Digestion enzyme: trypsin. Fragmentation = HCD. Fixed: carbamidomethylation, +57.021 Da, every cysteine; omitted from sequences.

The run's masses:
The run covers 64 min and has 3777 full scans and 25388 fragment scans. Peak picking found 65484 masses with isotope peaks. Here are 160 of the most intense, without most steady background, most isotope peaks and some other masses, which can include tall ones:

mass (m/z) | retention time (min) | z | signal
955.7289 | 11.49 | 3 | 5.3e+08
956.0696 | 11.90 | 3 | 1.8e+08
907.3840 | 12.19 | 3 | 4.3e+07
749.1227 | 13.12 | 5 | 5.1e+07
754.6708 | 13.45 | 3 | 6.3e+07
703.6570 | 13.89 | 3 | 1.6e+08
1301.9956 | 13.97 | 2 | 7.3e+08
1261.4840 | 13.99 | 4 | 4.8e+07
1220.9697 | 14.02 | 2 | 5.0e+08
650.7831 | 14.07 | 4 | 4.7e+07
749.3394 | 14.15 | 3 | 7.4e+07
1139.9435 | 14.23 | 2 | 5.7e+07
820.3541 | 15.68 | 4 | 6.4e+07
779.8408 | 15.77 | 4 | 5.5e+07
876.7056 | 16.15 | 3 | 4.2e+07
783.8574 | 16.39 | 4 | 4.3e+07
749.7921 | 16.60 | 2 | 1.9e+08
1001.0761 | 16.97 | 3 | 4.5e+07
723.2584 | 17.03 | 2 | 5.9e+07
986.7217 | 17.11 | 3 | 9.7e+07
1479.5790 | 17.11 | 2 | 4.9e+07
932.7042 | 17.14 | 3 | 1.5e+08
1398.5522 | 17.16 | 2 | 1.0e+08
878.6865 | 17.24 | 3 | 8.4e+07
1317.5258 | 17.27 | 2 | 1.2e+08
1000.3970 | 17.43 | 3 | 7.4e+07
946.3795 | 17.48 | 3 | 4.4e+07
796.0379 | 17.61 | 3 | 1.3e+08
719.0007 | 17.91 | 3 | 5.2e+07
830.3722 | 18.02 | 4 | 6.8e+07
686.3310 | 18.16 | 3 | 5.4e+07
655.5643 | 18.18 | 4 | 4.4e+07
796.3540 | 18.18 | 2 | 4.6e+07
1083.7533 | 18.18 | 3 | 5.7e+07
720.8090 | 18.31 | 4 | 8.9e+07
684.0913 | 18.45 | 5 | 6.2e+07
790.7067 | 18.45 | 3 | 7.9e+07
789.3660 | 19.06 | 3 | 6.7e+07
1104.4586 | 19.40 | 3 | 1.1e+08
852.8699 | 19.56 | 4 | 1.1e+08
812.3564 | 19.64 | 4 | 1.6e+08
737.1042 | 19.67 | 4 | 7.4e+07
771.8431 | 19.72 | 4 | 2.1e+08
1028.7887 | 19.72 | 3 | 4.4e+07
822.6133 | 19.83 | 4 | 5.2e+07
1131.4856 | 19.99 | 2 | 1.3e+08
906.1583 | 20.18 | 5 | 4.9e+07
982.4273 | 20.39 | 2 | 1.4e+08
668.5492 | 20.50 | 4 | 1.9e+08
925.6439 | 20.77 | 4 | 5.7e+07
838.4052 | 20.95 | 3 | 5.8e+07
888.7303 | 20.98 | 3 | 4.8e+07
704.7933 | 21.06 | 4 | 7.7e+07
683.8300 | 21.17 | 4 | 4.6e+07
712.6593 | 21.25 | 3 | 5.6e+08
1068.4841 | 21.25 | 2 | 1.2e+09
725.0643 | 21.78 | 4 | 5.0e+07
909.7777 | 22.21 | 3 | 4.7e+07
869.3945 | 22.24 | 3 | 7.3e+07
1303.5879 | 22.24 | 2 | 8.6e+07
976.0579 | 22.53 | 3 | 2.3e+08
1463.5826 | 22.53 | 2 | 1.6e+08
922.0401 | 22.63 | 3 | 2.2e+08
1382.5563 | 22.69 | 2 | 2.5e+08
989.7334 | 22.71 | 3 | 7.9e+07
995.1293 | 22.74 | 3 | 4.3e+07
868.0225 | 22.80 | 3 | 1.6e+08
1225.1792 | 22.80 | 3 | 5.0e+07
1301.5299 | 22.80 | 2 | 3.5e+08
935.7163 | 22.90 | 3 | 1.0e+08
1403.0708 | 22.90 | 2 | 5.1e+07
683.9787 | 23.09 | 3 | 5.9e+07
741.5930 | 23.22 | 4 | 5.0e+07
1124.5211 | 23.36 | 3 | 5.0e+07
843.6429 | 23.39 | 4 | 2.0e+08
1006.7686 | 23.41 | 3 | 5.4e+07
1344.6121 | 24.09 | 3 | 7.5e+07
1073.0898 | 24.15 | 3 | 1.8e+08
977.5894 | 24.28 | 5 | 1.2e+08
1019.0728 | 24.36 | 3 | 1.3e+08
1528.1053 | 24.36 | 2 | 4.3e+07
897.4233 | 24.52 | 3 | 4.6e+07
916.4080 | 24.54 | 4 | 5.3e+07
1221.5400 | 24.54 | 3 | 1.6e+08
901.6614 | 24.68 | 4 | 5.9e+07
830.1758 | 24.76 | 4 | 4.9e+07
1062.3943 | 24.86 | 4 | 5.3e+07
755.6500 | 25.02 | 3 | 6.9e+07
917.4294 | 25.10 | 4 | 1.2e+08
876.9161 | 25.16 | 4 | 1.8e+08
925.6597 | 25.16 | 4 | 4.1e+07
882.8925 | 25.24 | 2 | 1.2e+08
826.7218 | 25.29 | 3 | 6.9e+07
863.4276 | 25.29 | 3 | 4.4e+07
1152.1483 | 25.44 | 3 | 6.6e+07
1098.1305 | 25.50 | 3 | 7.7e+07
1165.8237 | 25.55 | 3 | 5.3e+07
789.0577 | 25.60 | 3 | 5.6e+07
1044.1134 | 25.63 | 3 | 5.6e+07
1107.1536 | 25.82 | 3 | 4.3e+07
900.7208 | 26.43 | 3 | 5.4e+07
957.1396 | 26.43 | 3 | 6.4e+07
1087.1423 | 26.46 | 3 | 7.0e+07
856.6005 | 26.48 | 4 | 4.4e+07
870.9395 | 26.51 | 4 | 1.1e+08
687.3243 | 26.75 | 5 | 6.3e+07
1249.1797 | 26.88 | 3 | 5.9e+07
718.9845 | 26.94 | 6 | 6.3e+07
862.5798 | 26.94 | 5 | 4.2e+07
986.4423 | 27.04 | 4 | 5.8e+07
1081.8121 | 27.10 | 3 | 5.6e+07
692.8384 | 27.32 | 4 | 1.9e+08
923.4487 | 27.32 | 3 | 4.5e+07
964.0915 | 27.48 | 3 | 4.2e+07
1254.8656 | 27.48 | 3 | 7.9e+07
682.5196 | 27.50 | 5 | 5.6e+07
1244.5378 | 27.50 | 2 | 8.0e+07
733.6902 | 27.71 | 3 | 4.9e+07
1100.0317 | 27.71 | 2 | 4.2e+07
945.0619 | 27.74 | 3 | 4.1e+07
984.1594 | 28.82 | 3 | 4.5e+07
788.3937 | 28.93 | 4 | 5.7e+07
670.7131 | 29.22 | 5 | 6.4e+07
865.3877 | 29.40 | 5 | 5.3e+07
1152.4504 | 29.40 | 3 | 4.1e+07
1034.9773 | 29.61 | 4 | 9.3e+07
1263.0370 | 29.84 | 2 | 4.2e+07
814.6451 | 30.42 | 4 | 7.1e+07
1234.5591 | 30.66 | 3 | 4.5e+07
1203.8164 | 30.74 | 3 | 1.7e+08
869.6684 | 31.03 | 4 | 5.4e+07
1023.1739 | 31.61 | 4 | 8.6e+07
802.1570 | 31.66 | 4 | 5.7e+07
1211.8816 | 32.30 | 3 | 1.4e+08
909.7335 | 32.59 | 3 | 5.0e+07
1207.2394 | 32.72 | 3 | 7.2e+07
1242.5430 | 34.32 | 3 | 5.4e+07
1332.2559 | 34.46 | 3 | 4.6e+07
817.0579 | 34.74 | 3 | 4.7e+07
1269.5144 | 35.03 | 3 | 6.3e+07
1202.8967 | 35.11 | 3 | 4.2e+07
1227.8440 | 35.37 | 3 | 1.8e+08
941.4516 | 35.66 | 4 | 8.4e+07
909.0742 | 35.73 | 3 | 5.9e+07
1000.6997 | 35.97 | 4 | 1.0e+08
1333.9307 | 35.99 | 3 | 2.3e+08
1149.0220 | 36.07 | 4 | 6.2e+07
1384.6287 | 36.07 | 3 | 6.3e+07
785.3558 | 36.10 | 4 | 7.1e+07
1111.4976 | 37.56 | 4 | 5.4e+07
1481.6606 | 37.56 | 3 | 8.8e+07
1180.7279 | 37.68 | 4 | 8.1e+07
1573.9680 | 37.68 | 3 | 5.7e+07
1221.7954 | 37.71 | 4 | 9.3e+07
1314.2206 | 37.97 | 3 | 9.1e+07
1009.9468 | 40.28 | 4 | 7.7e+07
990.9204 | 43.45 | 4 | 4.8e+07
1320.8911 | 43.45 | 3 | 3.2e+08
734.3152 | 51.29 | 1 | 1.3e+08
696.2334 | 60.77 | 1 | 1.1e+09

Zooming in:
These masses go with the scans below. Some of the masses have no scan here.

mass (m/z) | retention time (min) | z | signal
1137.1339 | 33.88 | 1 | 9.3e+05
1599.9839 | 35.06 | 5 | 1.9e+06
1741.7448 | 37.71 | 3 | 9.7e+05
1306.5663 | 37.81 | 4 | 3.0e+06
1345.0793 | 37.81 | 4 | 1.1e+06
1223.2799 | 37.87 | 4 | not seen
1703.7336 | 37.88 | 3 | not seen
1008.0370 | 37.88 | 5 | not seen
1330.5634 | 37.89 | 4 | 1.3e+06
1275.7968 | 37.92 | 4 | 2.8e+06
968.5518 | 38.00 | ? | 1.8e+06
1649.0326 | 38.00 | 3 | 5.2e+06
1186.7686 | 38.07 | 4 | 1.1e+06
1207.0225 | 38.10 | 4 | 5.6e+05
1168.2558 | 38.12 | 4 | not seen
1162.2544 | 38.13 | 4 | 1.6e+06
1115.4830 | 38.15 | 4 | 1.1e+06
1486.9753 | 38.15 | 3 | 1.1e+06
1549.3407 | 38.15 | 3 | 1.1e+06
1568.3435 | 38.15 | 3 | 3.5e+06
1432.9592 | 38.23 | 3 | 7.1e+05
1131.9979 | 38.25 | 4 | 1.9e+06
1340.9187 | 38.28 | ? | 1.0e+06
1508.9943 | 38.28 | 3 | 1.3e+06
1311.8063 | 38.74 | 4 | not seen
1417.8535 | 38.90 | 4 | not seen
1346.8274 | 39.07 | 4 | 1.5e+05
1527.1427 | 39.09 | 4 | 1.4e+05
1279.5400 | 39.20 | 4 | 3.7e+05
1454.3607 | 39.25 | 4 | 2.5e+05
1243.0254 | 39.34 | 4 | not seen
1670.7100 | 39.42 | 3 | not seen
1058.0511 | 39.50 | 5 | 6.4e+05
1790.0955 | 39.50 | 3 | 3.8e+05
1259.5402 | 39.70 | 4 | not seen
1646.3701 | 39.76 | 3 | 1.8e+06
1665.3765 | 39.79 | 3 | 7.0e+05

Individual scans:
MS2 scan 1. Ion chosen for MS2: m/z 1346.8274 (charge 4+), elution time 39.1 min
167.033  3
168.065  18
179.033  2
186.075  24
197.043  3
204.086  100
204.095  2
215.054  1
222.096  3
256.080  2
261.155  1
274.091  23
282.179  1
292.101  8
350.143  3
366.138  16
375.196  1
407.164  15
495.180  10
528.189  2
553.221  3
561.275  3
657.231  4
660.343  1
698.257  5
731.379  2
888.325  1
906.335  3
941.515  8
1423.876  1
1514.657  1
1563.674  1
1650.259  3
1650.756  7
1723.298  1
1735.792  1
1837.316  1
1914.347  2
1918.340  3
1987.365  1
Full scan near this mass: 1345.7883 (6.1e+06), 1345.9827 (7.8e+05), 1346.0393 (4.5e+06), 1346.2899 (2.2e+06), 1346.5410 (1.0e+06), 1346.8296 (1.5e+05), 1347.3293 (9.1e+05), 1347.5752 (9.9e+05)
Proposed sequence: no peptide assigned

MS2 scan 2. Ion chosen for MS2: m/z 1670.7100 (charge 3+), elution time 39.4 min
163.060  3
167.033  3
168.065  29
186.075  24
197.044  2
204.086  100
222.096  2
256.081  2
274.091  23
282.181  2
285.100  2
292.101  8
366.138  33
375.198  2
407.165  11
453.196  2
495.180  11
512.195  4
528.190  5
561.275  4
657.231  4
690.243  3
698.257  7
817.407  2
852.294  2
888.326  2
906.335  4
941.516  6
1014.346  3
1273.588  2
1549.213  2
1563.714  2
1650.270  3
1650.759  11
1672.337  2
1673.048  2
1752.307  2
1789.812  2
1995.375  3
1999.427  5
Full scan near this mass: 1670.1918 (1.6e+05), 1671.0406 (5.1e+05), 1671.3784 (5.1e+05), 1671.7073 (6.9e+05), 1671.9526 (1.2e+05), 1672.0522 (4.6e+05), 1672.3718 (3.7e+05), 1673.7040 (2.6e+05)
Proposed sequence: unknown

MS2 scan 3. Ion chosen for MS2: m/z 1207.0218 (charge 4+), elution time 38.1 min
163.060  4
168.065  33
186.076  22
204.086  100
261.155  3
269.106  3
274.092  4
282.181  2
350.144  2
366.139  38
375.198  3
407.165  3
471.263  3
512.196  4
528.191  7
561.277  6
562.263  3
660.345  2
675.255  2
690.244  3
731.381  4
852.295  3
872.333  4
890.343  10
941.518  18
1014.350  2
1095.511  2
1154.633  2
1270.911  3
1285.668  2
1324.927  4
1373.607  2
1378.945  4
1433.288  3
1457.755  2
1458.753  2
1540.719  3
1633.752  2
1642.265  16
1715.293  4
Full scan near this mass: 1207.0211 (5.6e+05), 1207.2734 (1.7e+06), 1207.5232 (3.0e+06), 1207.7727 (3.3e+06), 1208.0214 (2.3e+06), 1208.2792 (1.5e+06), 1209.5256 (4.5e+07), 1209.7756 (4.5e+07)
Proposed sequence: no confident match

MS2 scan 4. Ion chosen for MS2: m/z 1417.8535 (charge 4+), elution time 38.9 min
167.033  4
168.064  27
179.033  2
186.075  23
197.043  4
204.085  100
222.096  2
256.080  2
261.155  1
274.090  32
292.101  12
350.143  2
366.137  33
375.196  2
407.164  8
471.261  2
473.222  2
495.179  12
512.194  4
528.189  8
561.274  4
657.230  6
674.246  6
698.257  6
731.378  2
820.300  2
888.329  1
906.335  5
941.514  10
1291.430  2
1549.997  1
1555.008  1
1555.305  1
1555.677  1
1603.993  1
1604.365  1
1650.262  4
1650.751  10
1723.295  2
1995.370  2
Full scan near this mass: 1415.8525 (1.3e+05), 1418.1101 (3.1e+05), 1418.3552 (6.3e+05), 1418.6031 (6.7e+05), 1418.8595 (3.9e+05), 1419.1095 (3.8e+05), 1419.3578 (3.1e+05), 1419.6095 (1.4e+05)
Proposed sequence: no peptide assigned

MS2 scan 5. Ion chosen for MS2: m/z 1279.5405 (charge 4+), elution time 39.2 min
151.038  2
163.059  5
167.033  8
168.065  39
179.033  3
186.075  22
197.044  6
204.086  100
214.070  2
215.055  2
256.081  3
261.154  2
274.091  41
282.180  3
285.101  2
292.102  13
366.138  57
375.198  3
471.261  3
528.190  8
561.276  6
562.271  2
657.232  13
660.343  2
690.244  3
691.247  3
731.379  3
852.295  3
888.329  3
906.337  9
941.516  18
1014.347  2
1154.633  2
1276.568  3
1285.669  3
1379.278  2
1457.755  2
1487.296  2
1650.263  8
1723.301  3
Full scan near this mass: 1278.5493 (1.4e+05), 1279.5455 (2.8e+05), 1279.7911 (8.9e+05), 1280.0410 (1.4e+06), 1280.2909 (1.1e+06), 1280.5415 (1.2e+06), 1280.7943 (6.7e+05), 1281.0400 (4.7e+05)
Proposed sequence: none found

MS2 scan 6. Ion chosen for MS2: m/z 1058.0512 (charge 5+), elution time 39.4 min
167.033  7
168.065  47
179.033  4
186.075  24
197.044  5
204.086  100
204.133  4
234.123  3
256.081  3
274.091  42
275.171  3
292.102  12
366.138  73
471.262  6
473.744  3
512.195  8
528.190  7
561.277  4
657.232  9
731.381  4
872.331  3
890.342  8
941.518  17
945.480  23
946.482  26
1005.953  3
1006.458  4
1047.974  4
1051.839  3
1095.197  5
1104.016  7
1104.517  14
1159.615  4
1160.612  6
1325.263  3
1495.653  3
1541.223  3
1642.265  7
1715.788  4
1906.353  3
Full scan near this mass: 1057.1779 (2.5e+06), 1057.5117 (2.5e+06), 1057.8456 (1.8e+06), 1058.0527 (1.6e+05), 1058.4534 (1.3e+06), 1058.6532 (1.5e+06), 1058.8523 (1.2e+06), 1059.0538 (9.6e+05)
Proposed sequence: not identified

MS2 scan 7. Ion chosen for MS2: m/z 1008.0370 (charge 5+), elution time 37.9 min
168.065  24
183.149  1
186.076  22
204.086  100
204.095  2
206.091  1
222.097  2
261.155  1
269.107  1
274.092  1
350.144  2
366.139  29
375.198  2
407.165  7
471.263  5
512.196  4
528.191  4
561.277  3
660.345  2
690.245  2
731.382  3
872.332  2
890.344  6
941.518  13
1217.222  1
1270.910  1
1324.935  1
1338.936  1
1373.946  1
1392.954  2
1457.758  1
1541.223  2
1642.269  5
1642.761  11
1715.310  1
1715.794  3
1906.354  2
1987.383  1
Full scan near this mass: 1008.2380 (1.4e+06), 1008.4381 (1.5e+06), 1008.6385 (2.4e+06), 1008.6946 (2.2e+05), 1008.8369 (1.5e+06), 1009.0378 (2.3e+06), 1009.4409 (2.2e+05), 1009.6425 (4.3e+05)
Proposed sequence: MHYDQSQPPYYNVTAMNVPIAVWNGGK carrying about 1956 Da of N-glycan of unsettled composition, fairly high
Fragment ions: 168.07 = HexNAc-2H2O | 186.08 = HexNAc-H2O | 204.09 = HexNAc | 261.16 = y3 | 269.11 = b2 | 366.14 = HexHexNAc | 375.20 = y4 | 471.26 = y9^2+ | 512.20 = HexHexNAcFuc | 528.19 = Hex2HexNAc | 561.28 = y5 | 660.35 = y6 | 731.38 = y7 | 872.33 = b7-H2O | 890.34 = b7 | 941.52 = y9 | 1270.91 = Y4^3+ | 1457.76 = y14 | 1642.27 = Y1^2+ | 1642.76 = Y1^2+ isotope

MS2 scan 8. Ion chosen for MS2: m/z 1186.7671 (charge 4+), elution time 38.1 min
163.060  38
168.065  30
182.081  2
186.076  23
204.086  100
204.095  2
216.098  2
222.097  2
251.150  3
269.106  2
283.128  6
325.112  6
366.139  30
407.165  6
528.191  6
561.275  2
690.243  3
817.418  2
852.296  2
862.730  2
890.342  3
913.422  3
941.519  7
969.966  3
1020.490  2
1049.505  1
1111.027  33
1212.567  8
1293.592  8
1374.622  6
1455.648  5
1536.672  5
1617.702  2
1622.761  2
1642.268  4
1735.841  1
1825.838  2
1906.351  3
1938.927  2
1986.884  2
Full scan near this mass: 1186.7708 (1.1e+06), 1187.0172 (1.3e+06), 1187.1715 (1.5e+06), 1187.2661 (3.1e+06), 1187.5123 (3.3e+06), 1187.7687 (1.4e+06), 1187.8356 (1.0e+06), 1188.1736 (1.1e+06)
Proposed sequence: unidentified

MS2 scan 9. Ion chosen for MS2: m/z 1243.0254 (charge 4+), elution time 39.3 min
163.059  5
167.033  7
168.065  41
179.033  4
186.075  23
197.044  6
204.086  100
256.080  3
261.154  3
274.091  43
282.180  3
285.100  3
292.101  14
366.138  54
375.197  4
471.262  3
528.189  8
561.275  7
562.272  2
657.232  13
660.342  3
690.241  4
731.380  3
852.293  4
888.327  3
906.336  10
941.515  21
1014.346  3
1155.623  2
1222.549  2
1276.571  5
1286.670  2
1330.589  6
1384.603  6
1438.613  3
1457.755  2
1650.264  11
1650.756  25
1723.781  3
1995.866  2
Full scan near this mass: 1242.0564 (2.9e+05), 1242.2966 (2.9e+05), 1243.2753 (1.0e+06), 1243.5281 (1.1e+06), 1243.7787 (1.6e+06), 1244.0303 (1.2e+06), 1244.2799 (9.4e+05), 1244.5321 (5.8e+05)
Proposed sequence: unknown

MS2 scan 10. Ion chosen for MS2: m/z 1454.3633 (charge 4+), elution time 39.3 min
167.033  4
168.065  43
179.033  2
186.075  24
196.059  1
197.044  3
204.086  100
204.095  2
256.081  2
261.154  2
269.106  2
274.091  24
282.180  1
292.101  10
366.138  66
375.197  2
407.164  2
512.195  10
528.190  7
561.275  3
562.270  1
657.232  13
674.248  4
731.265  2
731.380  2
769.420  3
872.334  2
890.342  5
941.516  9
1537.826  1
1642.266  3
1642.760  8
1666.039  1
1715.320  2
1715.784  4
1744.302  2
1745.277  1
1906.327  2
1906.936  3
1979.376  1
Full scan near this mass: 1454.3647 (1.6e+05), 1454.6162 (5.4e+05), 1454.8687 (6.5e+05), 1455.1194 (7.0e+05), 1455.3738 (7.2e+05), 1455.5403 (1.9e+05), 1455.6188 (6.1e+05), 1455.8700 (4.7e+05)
Proposed sequence: none found

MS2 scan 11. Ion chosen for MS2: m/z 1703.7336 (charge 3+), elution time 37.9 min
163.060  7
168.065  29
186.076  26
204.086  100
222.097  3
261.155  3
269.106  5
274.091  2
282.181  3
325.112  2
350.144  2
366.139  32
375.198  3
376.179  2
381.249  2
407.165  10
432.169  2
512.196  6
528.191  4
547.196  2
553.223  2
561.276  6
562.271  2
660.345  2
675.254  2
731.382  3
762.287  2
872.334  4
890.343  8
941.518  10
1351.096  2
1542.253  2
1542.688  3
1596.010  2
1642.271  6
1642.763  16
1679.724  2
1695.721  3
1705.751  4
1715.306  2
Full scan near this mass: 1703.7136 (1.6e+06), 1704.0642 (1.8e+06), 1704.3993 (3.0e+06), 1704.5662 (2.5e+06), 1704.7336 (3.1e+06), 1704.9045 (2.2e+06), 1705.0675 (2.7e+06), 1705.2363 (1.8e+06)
Proposed sequence: none found

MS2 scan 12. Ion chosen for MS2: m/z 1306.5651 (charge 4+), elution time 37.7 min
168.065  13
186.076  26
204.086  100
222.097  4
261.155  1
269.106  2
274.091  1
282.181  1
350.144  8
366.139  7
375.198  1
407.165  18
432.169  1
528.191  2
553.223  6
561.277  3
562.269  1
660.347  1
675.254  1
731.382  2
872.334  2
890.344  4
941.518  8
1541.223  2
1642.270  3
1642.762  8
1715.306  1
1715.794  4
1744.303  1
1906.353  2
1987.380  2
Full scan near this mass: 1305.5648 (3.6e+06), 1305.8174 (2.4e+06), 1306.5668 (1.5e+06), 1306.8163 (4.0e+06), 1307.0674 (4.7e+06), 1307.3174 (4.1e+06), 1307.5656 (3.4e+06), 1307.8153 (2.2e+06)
Proposed sequence: no reliable match

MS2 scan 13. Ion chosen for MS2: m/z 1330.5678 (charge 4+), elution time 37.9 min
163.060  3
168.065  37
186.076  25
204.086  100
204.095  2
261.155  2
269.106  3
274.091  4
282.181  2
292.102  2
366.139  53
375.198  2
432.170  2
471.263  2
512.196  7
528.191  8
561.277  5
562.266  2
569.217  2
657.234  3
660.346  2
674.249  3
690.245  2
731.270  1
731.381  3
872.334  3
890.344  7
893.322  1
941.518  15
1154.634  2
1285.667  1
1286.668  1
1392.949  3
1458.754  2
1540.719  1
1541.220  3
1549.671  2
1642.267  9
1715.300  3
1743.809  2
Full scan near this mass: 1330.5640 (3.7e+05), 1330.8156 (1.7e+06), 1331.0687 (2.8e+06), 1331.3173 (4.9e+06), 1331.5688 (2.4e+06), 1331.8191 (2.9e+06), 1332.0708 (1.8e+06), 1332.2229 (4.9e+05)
Proposed sequence: MHYDQSQPPYYNVTAMNVPIAVWNGGK, glycosylated (about 2239 Da of glycan, composition uncertain), fairly high
Fragment ions: 168.07 = HexNAc-2H2O | 186.08 = HexNAc-H2O | 204.09 = HexNAc | 261.16 = y3 | 269.11 = b2 | 282.18 = int PIA | 366.14 = HexHexNAc | 375.20 = y4 | 432.17 = b3 | 471.26 = y9^2+ | 512.20 = HexHexNAcFuc | 528.19 = Hex2HexNAc | 561.28 = y5 | 660.35 = y6 | 731.38 = y7 | 872.33 = b7-H2O | 890.34 = b7 | 941.52 = y9 | 1154.63 = y11 | 1285.67 = y12 | 1286.67 = y12 isotope | 1540.72 = Y0^2+ | 1541.22 = Y0^2+ isotope | 1642.27 = Y1^2+ | 1715.30 = Y1+Fuc^2+ | 1743.81 = Y2^2+

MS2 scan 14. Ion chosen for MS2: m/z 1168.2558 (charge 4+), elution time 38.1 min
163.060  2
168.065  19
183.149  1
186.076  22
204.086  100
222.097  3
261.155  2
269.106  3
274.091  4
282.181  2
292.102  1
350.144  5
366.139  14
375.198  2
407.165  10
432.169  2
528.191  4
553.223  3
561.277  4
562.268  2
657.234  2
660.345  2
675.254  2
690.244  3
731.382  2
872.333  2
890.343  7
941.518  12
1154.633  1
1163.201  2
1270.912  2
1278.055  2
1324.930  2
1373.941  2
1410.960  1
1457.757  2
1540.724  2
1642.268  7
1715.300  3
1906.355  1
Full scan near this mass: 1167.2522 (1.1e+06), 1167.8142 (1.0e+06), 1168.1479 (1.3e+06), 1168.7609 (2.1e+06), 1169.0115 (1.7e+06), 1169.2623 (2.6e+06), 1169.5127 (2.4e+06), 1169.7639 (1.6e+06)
Proposed sequence: MHYDQSQPPYYNVTAMNVPIAVWNGGK, glycosylated (about 1590 Da of glycan, composition uncertain), fairly high
Fragment ions: 168.07 = HexNAc-2H2O | 186.08 = HexNAc-H2O | 204.09 = HexNAc | 261.16 = y3 | 269.11 = b2 | 274.09 = NeuAc-H2O | 282.18 = int PIA | 292.10 = NeuAc | 366.14 = HexHexNAc | 375.20 = y4 | 432.17 = b3 | 528.19 = Hex2HexNAc | 561.28 = y5 | 657.23 = HexHexNAcNeuAc | 660.35 = y6 | 675.25 = b5 | 731.38 = y7 | 872.33 = b7-H2O | 890.34 = b7 | 941.52 = y9 | 1154.63 = y11 | 1270.91 = Y4^3+ | 1324.93 = Y5^3+ | 1457.76 = y14 | 1540.72 = Y0^2+ | 1642.27 = Y1^2+

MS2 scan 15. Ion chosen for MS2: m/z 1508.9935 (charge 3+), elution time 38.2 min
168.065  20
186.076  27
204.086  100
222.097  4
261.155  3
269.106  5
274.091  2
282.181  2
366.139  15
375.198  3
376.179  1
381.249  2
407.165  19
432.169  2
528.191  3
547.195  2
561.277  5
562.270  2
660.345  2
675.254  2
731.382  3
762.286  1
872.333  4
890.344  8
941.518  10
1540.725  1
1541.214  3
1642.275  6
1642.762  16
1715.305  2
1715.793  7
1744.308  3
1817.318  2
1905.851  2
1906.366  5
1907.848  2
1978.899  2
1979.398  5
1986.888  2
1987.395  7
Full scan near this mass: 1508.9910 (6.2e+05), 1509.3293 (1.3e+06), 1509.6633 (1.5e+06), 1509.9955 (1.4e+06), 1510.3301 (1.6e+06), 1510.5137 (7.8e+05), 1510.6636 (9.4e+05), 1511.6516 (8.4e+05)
Proposed sequence: MHYDQSQPPYYN[Glycan:HexNAc4Hex3Fuc1]VTAMNVPIAVWNGGK, fairly high
Fragment ions: 168.07 = HexNAc-2H2O | 186.08 = HexNAc-H2O | 204.09 = HexNAc | 261.16 = y3 | 269.11 = b2 | 282.18 = int PIA | 366.14 = HexHexNAc | 375.20 = y4 | 381.25 = int VPIA | 432.17 = b3 | 528.19 = Hex2HexNAc | 547.20 = b4 | 561.28 = y5 | 660.35 = y6 | 675.25 = b5 | 731.38 = y7 | 762.29 = b6 | 872.33 = b7-H2O | 890.34 = b7 | 941.52 = y9 | 1540.73 = Y0^2+ | 1541.21 = Y0^2+ isotope | 1905.85 = Y4^2+ | 1906.37 = Y4^2+ isotope | 1986.89 = Y5^2+ | 1987.40 = Y5^2+ isotope

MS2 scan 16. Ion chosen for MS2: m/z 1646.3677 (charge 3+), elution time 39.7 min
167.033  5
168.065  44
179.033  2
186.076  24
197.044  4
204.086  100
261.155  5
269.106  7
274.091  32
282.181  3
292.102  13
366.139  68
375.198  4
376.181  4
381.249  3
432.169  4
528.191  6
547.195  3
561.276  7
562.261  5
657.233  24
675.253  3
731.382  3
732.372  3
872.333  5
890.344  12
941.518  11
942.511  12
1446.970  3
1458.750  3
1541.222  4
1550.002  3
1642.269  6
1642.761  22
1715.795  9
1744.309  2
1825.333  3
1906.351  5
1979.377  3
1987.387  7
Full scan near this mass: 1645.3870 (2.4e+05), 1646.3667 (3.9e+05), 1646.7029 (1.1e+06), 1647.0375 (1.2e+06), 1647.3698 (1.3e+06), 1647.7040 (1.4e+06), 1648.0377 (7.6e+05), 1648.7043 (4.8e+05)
Proposed sequence: unassigned

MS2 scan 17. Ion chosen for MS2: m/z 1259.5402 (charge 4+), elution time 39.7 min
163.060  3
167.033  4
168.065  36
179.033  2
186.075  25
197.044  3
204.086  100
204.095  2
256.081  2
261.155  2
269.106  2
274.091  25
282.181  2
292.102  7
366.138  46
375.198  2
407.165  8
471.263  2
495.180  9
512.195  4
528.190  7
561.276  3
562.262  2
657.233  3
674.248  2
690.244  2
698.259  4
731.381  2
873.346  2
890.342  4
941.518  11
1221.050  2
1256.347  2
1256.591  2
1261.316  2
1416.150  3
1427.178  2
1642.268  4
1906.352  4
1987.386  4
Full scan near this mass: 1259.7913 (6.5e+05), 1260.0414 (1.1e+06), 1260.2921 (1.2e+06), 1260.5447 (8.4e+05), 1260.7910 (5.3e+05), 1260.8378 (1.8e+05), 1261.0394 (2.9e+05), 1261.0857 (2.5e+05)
Proposed sequence: no confident match

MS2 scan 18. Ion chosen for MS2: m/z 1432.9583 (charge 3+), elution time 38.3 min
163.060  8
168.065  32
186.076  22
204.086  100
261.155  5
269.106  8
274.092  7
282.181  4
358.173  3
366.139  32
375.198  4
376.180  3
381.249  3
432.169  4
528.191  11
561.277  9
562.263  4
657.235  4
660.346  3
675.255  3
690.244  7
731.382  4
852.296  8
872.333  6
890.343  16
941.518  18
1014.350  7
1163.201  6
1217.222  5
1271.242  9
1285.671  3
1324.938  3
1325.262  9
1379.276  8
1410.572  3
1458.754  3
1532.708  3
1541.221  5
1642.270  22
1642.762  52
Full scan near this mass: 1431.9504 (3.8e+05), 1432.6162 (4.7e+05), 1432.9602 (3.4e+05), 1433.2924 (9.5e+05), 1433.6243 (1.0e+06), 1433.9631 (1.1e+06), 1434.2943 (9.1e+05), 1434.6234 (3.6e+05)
Proposed sequence: unidentified

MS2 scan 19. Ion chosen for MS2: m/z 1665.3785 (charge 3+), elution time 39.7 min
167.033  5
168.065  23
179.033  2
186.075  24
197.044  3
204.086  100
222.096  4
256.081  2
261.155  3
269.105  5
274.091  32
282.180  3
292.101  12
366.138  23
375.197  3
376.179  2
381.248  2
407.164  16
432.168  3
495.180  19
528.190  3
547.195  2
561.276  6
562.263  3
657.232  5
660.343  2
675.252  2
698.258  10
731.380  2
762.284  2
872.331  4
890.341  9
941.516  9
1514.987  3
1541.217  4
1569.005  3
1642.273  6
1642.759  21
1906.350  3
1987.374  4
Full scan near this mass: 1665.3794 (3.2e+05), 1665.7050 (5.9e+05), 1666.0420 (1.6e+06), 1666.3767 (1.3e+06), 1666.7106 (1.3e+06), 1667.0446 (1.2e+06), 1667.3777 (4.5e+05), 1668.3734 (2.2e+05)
Proposed sequence: no confident match

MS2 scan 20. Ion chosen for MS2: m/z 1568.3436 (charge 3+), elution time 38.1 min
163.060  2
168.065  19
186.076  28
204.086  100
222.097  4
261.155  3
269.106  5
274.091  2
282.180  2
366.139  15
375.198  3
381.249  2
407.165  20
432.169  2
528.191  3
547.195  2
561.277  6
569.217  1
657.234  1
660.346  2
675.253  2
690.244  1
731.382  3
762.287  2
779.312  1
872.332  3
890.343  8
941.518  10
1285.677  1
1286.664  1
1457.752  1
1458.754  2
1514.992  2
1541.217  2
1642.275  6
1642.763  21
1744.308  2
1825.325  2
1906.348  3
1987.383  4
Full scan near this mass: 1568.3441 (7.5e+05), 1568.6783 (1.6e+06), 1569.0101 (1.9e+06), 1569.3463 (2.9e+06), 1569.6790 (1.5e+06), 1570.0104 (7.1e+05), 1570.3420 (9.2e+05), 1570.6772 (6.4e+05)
Proposed sequence: no confident match

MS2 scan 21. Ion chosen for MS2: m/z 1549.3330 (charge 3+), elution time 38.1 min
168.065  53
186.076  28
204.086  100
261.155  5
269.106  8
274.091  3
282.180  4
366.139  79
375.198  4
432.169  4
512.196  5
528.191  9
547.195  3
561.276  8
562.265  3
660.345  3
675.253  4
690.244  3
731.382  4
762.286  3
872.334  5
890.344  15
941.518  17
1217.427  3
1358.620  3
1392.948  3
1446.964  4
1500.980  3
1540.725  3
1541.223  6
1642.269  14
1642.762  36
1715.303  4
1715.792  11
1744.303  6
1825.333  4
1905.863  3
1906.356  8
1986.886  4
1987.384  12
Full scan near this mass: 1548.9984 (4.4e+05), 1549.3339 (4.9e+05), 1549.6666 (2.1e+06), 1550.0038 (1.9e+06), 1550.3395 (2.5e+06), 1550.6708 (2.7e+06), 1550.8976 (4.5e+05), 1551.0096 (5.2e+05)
Proposed sequence: MHYDQSQPPYYNVTAMNVPIAVWNGGK plus an N-glycan near 1566 Da; its composition is open, fairly high
Fragment ions: 168.07 = HexNAc-2H2O | 186.08 = HexNAc-H2O | 204.09 = HexNAc | 261.16 = y3 | 269.11 = b2 | 282.18 = int PIA | 366.14 = HexHexNAc | 375.20 = y4 | 432.17 = b3 | 512.20 = HexHexNAcFuc | 528.19 = Hex2HexNAc | 547.20 = b4 | 561.28 = y5 | 660.35 = y6 | 675.25 = b5 | 731.38 = y7 | 762.29 = b6 | 872.33 = b7-H2O | 890.34 = b7 | 941.52 = y9 | 1540.73 = Y0^2+ | 1541.22 = Y0^2+ isotope | 1642.27 = Y1^2+ | 1642.76 = Y1^2+ isotope | 1905.86 = Y4^2+ | 1906.36 = Y4^2+ isotope | 1986.89 = Y5^2+ | 1987.38 = Y5^2+ isotope

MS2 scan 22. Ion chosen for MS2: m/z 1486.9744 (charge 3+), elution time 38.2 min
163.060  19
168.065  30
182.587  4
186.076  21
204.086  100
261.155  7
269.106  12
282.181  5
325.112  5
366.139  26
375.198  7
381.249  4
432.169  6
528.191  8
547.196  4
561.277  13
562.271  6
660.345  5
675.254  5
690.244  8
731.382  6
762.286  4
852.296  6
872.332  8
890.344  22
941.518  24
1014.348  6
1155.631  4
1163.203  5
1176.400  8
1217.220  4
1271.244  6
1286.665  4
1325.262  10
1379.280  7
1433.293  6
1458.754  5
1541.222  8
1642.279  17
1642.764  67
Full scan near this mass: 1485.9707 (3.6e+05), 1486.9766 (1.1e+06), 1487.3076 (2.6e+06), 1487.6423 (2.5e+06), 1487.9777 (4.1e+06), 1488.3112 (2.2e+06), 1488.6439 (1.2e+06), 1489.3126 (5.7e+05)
Proposed sequence: not identified

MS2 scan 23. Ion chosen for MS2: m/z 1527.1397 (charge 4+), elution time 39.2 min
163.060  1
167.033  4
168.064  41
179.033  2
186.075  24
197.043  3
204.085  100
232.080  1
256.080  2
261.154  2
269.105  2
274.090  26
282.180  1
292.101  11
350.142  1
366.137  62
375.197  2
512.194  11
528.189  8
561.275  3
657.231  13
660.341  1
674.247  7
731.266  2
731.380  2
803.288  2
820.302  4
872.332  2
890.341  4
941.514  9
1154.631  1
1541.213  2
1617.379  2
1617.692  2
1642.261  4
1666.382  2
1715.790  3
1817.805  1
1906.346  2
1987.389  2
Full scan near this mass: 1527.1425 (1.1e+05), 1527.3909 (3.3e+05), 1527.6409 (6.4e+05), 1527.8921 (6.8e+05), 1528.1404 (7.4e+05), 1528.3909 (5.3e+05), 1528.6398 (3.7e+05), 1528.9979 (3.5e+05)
Proposed sequence: unassigned

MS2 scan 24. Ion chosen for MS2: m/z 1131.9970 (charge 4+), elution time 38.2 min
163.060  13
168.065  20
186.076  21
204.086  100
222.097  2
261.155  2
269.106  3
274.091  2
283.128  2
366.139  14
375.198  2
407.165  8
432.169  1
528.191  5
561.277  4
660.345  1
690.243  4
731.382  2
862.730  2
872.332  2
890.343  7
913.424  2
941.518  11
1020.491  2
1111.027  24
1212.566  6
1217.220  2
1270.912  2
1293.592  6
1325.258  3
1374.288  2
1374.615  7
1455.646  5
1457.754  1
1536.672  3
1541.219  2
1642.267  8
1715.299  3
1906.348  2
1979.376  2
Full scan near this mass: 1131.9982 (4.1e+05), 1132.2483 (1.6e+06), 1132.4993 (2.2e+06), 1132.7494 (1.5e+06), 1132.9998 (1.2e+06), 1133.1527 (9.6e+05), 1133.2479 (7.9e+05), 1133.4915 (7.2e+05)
Proposed sequence: MHYDQSQPPYYN[Glycan:HexNAc4Hex3Fuc1]VTAMNVPIAVWNGGK, fairly high
Fragment ions: 168.07 = HexNAc-2H2O | 186.08 = HexNAc-H2O | 204.09 = HexNAc | 261.16 = y3 | 269.11 = b2 | 366.14 = HexHexNAc | 375.20 = y4 | 432.17 = b3 | 528.19 = Hex2HexNAc | 561.28 = y5 | 660.35 = y6 | 731.38 = y7 | 872.33 = b7-H2O | 890.34 = b7 | 941.52 = y9 | 1270.91 = Y4^3+ | 1457.75 = y14 | 1642.27 = Y1^2+ | 1715.30 = Y1+Fuc^2+

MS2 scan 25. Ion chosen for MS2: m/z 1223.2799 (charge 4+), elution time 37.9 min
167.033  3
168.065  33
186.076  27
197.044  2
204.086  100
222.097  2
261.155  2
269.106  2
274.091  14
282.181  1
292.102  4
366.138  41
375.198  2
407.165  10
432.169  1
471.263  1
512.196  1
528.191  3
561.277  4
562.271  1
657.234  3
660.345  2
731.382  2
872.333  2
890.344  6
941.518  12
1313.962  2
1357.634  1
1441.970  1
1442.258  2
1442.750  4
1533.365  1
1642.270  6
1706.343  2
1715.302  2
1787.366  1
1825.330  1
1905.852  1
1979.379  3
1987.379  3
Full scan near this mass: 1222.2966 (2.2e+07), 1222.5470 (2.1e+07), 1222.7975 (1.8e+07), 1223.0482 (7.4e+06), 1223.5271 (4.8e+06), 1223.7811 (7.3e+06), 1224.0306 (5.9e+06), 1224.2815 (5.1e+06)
Proposed sequence: MHYDQSQPPYYNVTAMNVPIAVWNGGK plus an N-glycan near 1810 Da; its composition is open, fairly high
Fragment ions: 168.07 = HexNAc-2H2O | 186.08 = HexNAc-H2O | 204.09 = HexNAc | 261.16 = y3 | 269.11 = b2 | 282.18 = int PIA | 366.14 = HexHexNAc | 375.20 = y4 | 432.17 = b3 | 471.26 = y9^2+ | 512.20 = HexHexNAcFuc | 528.19 = Hex2HexNAc | 561.28 = y5 | 660.35 = y6 | 731.38 = y7 | 872.33 = b7-H2O | 890.34 = b7 | 941.52 = y9 | 1642.27 = Y1^2+ | 1715.30 = Y1+Fuc^2+ | 1905.85 = Y4^2+

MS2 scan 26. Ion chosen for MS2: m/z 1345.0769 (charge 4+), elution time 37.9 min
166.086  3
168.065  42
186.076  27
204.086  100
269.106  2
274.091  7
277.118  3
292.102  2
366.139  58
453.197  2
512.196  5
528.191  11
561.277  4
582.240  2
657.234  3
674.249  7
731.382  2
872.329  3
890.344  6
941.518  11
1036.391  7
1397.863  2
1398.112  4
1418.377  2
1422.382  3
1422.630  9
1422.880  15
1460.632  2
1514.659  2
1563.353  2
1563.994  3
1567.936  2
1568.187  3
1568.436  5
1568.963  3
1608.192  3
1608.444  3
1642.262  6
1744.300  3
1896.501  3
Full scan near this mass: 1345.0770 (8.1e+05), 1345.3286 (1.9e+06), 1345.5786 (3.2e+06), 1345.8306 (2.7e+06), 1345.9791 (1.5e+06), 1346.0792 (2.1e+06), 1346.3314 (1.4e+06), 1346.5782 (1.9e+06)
Proposed sequence: no reliable match

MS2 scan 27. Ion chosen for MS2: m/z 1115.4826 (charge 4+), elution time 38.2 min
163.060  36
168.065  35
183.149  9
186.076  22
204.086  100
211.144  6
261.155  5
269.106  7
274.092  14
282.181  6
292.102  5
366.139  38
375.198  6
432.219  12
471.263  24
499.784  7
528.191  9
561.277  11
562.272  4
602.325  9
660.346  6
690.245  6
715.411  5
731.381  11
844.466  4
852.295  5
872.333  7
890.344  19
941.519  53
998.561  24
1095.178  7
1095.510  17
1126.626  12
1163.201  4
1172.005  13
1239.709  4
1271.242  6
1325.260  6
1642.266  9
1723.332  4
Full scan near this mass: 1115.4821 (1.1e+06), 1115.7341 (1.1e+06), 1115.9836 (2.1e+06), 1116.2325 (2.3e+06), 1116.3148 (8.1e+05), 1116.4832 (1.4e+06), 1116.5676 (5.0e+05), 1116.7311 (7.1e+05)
Proposed sequence: not identified

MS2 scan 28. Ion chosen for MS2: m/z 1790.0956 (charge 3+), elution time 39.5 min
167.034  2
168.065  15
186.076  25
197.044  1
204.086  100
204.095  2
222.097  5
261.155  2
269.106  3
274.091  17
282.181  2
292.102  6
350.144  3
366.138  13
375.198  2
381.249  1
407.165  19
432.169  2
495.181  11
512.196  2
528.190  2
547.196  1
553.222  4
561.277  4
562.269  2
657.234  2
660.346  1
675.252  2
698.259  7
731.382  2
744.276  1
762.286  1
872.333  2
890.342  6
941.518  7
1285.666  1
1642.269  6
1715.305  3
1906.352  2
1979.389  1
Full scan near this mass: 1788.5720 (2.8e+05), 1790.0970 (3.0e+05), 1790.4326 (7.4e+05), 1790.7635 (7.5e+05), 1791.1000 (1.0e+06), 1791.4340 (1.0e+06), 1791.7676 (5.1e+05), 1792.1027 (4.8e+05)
Proposed sequence: unassigned

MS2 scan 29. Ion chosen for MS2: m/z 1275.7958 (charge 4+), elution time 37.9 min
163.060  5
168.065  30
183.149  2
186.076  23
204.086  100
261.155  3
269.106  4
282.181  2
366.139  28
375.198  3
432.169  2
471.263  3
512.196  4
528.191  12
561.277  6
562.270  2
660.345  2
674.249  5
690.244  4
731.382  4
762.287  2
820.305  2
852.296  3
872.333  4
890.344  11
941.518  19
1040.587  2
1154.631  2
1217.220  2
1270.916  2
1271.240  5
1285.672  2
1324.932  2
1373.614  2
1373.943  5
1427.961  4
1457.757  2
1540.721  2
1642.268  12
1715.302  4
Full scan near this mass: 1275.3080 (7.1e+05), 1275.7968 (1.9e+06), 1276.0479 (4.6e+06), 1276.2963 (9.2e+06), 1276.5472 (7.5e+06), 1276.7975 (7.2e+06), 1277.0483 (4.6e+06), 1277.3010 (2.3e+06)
Proposed sequence: MHYDQSQPPYYNVTAMNVPIAVWNGGK, glycosylated (about 2020 Da of glycan, composition uncertain), fairly high
Fragment ions: 168.07 = HexNAc-2H2O | 186.08 = HexNAc-H2O | 204.09 = HexNAc | 261.16 = y3 | 269.11 = b2 | 282.18 = int PIA | 366.14 = HexHexNAc | 375.20 = y4 | 432.17 = b3 | 471.26 = y9^2+ | 512.20 = HexHexNAcFuc | 528.19 = Hex2HexNAc | 561.28 = y5 | 660.35 = y6 | 731.38 = y7 | 762.29 = b6 | 872.33 = b7-H2O | 890.34 = b7 | 941.52 = y9 | 1040.59 = y10 | 1154.63 = y11 | 1285.67 = y12 | 1324.93 = Y5^3+ | 1457.76 = y14 | 1540.72 = Y0^2+ | 1642.27 = Y1^2+ | 1715.30 = Y1+Fuc^2+

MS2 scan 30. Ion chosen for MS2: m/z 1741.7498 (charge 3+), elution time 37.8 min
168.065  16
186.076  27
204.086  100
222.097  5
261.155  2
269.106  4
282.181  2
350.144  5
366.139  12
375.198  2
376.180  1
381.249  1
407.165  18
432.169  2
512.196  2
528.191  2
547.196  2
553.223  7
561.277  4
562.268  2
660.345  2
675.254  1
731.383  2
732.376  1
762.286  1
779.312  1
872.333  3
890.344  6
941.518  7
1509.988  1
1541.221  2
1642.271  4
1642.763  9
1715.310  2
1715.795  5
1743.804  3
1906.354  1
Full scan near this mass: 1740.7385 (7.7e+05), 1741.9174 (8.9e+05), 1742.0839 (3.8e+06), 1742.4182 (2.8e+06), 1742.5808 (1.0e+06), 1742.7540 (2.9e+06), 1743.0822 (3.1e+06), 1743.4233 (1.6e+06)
Proposed sequence: MHYDQSQPPYYNVTAMNVPIAVWNGGK with an N-glycan of about 2143 Da, composition not settled, fairly high
Fragment ions: 168.07 = HexNAc-2H2O | 186.08 = HexNAc-H2O | 204.09 = HexNAc | 261.16 = y3 | 269.11 = b2 | 282.18 = int PIA | 366.14 = HexHexNAc | 375.20 = y4 | 381.25 = int VPIA | 432.17 = b3 | 512.20 = HexHexNAcFuc | 528.19 = Hex2HexNAc | 547.20 = b4 | 561.28 = y5 | 660.35 = y6 | 675.25 = b5 | 731.38 = y7 | 762.29 = b6 | 872.33 = b7-H2O | 890.34 = b7 | 941.52 = y9 | 1642.27 = Y1^2+ | 1642.76 = Y1^2+ isotope | 1743.80 = Y2^2+

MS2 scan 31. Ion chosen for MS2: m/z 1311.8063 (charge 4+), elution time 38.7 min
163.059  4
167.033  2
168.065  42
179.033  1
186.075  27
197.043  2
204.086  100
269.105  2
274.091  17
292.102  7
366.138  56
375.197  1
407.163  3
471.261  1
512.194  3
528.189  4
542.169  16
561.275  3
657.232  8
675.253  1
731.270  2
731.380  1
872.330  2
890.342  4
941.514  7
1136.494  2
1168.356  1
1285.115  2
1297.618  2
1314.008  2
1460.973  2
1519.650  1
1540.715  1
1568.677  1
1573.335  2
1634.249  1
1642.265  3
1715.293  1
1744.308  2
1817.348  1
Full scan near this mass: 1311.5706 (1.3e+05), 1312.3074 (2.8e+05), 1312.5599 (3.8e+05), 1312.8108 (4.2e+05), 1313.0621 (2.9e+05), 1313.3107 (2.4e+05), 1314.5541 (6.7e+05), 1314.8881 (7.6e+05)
Proposed sequence: MHYDQSQPPYYNVTAMNVPIAVWNGGK, glycosylated (about 2164 Da of glycan, composition uncertain), fairly high
Fragment ions: 168.07 = HexNAc-2H2O | 186.08 = HexNAc-H2O | 204.09 = HexNAc | 269.11 = b2 | 274.09 = NeuAc-H2O | 292.10 = NeuAc | 366.14 = HexHexNAc | 375.20 = y4 | 471.26 = y9^2+ | 528.19 = Hex2HexNAc | 561.28 = y5 | 657.23 = HexHexNAcNeuAc | 675.25 = b5 | 731.38 = y7 | 872.33 = b7-H2O | 890.34 = b7 | 941.51 = y9 | 1540.72 = Y0^2+ | 1642.27 = Y1^2+

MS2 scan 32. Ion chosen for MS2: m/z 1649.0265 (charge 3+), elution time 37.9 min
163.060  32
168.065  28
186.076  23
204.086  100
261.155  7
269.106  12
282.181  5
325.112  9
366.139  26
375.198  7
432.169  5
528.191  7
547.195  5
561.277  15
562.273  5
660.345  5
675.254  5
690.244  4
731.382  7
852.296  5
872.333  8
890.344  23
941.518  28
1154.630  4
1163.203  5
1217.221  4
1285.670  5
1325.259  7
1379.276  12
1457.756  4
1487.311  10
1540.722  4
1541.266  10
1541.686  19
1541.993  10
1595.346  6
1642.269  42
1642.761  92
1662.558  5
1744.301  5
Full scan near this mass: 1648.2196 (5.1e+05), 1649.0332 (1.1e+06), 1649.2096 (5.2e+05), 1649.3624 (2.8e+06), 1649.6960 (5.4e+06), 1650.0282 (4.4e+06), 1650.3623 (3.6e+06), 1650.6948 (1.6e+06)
Proposed sequence: MHYDQSQPPYYNVTAMNVPIAVWNGGK with an N-glycan of about 1865 Da, composition not settled, fairly high
Fragment ions: 168.07 = HexNAc-2H2O | 186.08 = HexNAc-H2O | 204.09 = HexNAc | 261.16 = y3 | 269.11 = b2 | 282.18 = int PIA | 366.14 = HexHexNAc | 375.20 = y4 | 432.17 = b3 | 528.19 = Hex2HexNAc | 547.20 = b4 | 561.28 = y5 | 660.35 = y6 | 675.25 = b5 | 731.38 = y7 | 872.33 = b7-H2O | 890.34 = b7 | 941.52 = y9 | 1154.63 = y11 | 1285.67 = y12 | 1457.76 = y14 | 1540.72 = Y0^2+ | 1642.27 = Y1^2+ | 1642.76 = Y1^2+ isotope

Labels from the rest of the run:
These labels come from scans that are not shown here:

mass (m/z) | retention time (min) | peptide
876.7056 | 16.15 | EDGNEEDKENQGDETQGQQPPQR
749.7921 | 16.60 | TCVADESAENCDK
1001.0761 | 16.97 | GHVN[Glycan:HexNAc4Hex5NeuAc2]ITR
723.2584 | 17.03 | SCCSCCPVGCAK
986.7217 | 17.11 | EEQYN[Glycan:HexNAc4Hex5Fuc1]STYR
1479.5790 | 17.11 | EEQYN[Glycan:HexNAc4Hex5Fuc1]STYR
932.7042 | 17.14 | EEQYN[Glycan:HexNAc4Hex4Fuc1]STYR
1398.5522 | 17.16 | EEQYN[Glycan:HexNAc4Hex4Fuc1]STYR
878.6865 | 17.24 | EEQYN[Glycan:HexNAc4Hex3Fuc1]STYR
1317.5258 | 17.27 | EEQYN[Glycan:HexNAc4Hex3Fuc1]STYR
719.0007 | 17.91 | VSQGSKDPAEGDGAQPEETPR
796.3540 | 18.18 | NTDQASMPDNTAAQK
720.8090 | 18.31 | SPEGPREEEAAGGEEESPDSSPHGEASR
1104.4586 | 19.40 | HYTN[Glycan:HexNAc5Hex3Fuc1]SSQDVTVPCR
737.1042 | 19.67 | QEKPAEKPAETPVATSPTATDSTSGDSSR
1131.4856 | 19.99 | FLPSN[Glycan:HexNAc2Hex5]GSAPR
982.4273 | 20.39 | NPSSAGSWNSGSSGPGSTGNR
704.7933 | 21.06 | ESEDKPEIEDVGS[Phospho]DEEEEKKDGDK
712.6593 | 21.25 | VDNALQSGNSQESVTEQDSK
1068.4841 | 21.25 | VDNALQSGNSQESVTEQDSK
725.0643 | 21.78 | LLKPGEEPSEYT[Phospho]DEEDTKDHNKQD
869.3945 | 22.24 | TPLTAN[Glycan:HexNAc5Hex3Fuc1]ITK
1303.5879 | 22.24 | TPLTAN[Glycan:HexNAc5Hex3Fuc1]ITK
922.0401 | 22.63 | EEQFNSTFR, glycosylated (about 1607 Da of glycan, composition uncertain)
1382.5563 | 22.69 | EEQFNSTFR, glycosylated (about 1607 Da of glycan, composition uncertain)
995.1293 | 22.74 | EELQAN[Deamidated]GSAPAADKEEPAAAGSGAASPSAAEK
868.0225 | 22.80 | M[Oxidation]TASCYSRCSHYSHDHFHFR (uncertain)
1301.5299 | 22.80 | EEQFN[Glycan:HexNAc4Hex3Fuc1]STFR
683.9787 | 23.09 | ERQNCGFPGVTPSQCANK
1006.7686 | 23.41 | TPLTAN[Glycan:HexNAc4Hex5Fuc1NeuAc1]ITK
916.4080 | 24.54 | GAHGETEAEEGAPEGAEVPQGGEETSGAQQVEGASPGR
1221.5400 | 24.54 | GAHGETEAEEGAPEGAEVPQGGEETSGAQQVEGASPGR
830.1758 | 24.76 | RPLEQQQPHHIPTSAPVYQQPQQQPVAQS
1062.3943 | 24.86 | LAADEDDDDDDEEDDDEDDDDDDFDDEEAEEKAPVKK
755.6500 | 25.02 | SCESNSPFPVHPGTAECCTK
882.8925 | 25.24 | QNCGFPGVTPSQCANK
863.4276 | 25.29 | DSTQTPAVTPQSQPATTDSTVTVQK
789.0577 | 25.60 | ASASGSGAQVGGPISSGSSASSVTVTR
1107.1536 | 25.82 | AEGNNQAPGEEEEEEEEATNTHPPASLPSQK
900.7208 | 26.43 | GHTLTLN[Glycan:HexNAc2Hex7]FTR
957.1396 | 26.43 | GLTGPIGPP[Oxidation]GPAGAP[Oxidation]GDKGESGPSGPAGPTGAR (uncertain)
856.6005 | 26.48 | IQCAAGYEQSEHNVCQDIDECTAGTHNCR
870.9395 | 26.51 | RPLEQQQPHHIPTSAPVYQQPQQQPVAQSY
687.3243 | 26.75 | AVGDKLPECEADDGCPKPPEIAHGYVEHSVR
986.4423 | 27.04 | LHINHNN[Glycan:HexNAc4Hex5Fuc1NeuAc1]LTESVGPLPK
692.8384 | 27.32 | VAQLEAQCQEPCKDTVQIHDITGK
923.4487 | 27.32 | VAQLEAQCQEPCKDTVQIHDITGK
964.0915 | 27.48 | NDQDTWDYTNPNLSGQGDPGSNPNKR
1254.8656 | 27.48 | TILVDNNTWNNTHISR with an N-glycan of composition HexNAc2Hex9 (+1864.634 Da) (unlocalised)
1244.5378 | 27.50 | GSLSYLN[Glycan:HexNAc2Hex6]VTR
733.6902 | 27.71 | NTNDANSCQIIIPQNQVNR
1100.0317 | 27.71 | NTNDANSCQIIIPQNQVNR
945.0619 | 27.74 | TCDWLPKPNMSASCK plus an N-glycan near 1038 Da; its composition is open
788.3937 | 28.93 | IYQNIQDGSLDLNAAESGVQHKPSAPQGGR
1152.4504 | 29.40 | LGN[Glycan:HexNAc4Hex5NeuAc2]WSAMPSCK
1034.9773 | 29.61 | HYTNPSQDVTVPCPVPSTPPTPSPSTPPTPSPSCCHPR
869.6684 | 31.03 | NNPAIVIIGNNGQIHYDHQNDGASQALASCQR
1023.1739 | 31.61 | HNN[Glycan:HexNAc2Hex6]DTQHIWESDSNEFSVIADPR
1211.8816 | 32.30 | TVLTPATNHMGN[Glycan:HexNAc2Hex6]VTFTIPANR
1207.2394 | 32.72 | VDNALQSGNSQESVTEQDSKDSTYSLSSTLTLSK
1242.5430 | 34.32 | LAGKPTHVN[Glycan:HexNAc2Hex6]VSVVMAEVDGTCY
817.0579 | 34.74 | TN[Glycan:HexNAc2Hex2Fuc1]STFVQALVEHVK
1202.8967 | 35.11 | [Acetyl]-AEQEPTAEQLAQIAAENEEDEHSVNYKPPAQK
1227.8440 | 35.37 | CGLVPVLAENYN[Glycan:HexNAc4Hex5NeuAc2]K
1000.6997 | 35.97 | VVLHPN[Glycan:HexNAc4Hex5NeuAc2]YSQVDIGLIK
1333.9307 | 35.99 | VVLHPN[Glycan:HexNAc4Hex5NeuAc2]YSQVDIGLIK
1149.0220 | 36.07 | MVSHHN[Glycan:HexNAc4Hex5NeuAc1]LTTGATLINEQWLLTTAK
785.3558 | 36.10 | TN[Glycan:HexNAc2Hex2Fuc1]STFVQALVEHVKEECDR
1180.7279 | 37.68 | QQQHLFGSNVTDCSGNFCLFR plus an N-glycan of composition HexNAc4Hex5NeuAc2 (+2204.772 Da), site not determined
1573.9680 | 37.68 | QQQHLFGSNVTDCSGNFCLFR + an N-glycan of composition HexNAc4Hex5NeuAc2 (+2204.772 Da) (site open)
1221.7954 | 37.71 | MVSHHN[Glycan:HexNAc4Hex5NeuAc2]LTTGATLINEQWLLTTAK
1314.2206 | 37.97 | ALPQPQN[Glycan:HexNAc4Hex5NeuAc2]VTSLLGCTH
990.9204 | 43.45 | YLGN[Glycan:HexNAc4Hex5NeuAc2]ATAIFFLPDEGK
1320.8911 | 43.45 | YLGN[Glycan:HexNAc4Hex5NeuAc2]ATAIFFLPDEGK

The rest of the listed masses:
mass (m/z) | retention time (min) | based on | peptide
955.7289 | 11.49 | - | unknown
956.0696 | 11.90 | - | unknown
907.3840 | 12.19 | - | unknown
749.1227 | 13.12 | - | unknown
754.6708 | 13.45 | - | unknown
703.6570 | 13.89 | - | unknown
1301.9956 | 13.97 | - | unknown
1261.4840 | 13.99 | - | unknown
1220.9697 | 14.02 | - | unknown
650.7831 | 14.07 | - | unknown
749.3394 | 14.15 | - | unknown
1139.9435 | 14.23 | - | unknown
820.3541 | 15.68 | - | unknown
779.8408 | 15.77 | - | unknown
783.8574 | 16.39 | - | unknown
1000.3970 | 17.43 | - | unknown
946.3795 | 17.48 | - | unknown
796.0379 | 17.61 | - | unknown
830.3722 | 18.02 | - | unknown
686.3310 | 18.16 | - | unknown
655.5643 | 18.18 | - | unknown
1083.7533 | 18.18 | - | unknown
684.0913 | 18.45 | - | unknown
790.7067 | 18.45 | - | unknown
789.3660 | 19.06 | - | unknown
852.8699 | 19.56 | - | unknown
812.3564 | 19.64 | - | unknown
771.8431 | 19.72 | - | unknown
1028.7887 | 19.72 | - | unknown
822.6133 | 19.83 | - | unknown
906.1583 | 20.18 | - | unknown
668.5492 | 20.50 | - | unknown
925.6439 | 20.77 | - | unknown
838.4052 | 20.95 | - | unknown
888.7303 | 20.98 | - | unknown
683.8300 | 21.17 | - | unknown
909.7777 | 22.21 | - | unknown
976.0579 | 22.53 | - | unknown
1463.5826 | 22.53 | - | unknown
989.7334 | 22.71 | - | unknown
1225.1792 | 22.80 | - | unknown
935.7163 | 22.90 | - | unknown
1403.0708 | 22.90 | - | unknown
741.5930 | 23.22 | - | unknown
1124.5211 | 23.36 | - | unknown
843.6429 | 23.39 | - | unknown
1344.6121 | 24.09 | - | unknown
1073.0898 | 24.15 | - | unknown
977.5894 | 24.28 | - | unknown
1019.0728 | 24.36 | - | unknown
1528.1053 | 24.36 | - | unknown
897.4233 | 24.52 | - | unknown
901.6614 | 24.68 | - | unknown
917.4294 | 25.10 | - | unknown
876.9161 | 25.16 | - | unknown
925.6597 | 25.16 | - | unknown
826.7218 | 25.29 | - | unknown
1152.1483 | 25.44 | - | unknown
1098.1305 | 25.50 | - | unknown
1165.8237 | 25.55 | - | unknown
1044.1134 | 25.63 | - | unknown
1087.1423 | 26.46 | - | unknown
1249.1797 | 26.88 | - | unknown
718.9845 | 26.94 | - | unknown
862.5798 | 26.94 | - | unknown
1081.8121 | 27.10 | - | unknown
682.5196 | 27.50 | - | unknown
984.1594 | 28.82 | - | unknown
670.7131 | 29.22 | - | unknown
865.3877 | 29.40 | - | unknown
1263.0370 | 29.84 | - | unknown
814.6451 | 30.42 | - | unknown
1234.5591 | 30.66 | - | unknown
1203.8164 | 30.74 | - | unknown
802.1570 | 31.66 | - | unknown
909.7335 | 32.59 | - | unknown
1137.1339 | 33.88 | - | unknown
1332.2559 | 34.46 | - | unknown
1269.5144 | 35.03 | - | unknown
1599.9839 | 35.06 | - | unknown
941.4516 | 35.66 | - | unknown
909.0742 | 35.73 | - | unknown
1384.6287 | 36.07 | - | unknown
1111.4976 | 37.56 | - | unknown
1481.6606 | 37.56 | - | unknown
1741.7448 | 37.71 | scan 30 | MHYDQSQPPYYNVTAMNVPIAVWNGGK, glycosylated (about 2143 Da of glycan, composition uncertain)
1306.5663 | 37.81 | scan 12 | unknown
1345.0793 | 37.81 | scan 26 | unknown
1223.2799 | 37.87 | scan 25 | MHYDQSQPPYYNVTAMNVPIAVWNGGK, glycosylated (about 1810 Da of glycan, composition uncertain)
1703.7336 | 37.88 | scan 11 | unknown
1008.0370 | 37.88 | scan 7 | MHYDQSQPPYYNVTAMNVPIAVWNGGK, glycosylated (about 1956 Da of glycan, composition uncertain)
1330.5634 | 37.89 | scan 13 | MHYDQSQPPYYNVTAMNVPIAVWNGGK plus an N-glycan near 2239 Da; its composition is open
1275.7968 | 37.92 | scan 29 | MHYDQSQPPYYNVTAMNVPIAVWNGGK with an N-glycan of about 2020 Da, composition not settled
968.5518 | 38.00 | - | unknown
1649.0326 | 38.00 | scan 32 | MHYDQSQPPYYNVTAMNVPIAVWNGGK, glycosylated (about 1865 Da of glycan, composition uncertain)
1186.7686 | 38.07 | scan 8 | unknown
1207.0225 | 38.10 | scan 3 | unknown
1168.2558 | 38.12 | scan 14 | MHYDQSQPPYYNVTAMNVPIAVWNGGK carrying about 1590 Da of N-glycan of unsettled composition
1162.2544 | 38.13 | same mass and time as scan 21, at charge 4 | MHYDQSQPPYYNVTAMNVPIAVWNGGK carrying about 1566 Da of N-glycan of unsettled composition
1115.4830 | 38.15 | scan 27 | unknown
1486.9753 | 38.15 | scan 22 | unknown
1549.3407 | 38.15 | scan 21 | MHYDQSQPPYYNVTAMNVPIAVWNGGK with an N-glycan of about 1566 Da, composition not settled
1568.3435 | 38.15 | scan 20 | unknown
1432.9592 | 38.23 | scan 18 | unknown
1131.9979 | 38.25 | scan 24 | MHYDQSQPPYYN[Glycan:HexNAc4Hex3Fuc1]VTAMNVPIAVWNGGK
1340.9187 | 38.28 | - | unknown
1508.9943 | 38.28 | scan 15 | MHYDQSQPPYYN[Glycan:HexNAc4Hex3Fuc1]VTAMNVPIAVWNGGK
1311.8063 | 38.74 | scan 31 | MHYDQSQPPYYNVTAMNVPIAVWNGGK, glycosylated (about 2164 Da of glycan, composition uncertain)
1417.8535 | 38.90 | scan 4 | unknown
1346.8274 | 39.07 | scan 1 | unknown
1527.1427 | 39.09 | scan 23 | unknown
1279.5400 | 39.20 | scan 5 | unknown
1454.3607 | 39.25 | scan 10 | unknown
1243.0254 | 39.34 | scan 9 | unknown
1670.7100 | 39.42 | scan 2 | unknown
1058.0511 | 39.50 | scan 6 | unknown
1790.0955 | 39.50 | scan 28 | unknown
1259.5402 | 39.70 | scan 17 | unknown
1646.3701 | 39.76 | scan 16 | unknown
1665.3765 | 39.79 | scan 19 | unknown
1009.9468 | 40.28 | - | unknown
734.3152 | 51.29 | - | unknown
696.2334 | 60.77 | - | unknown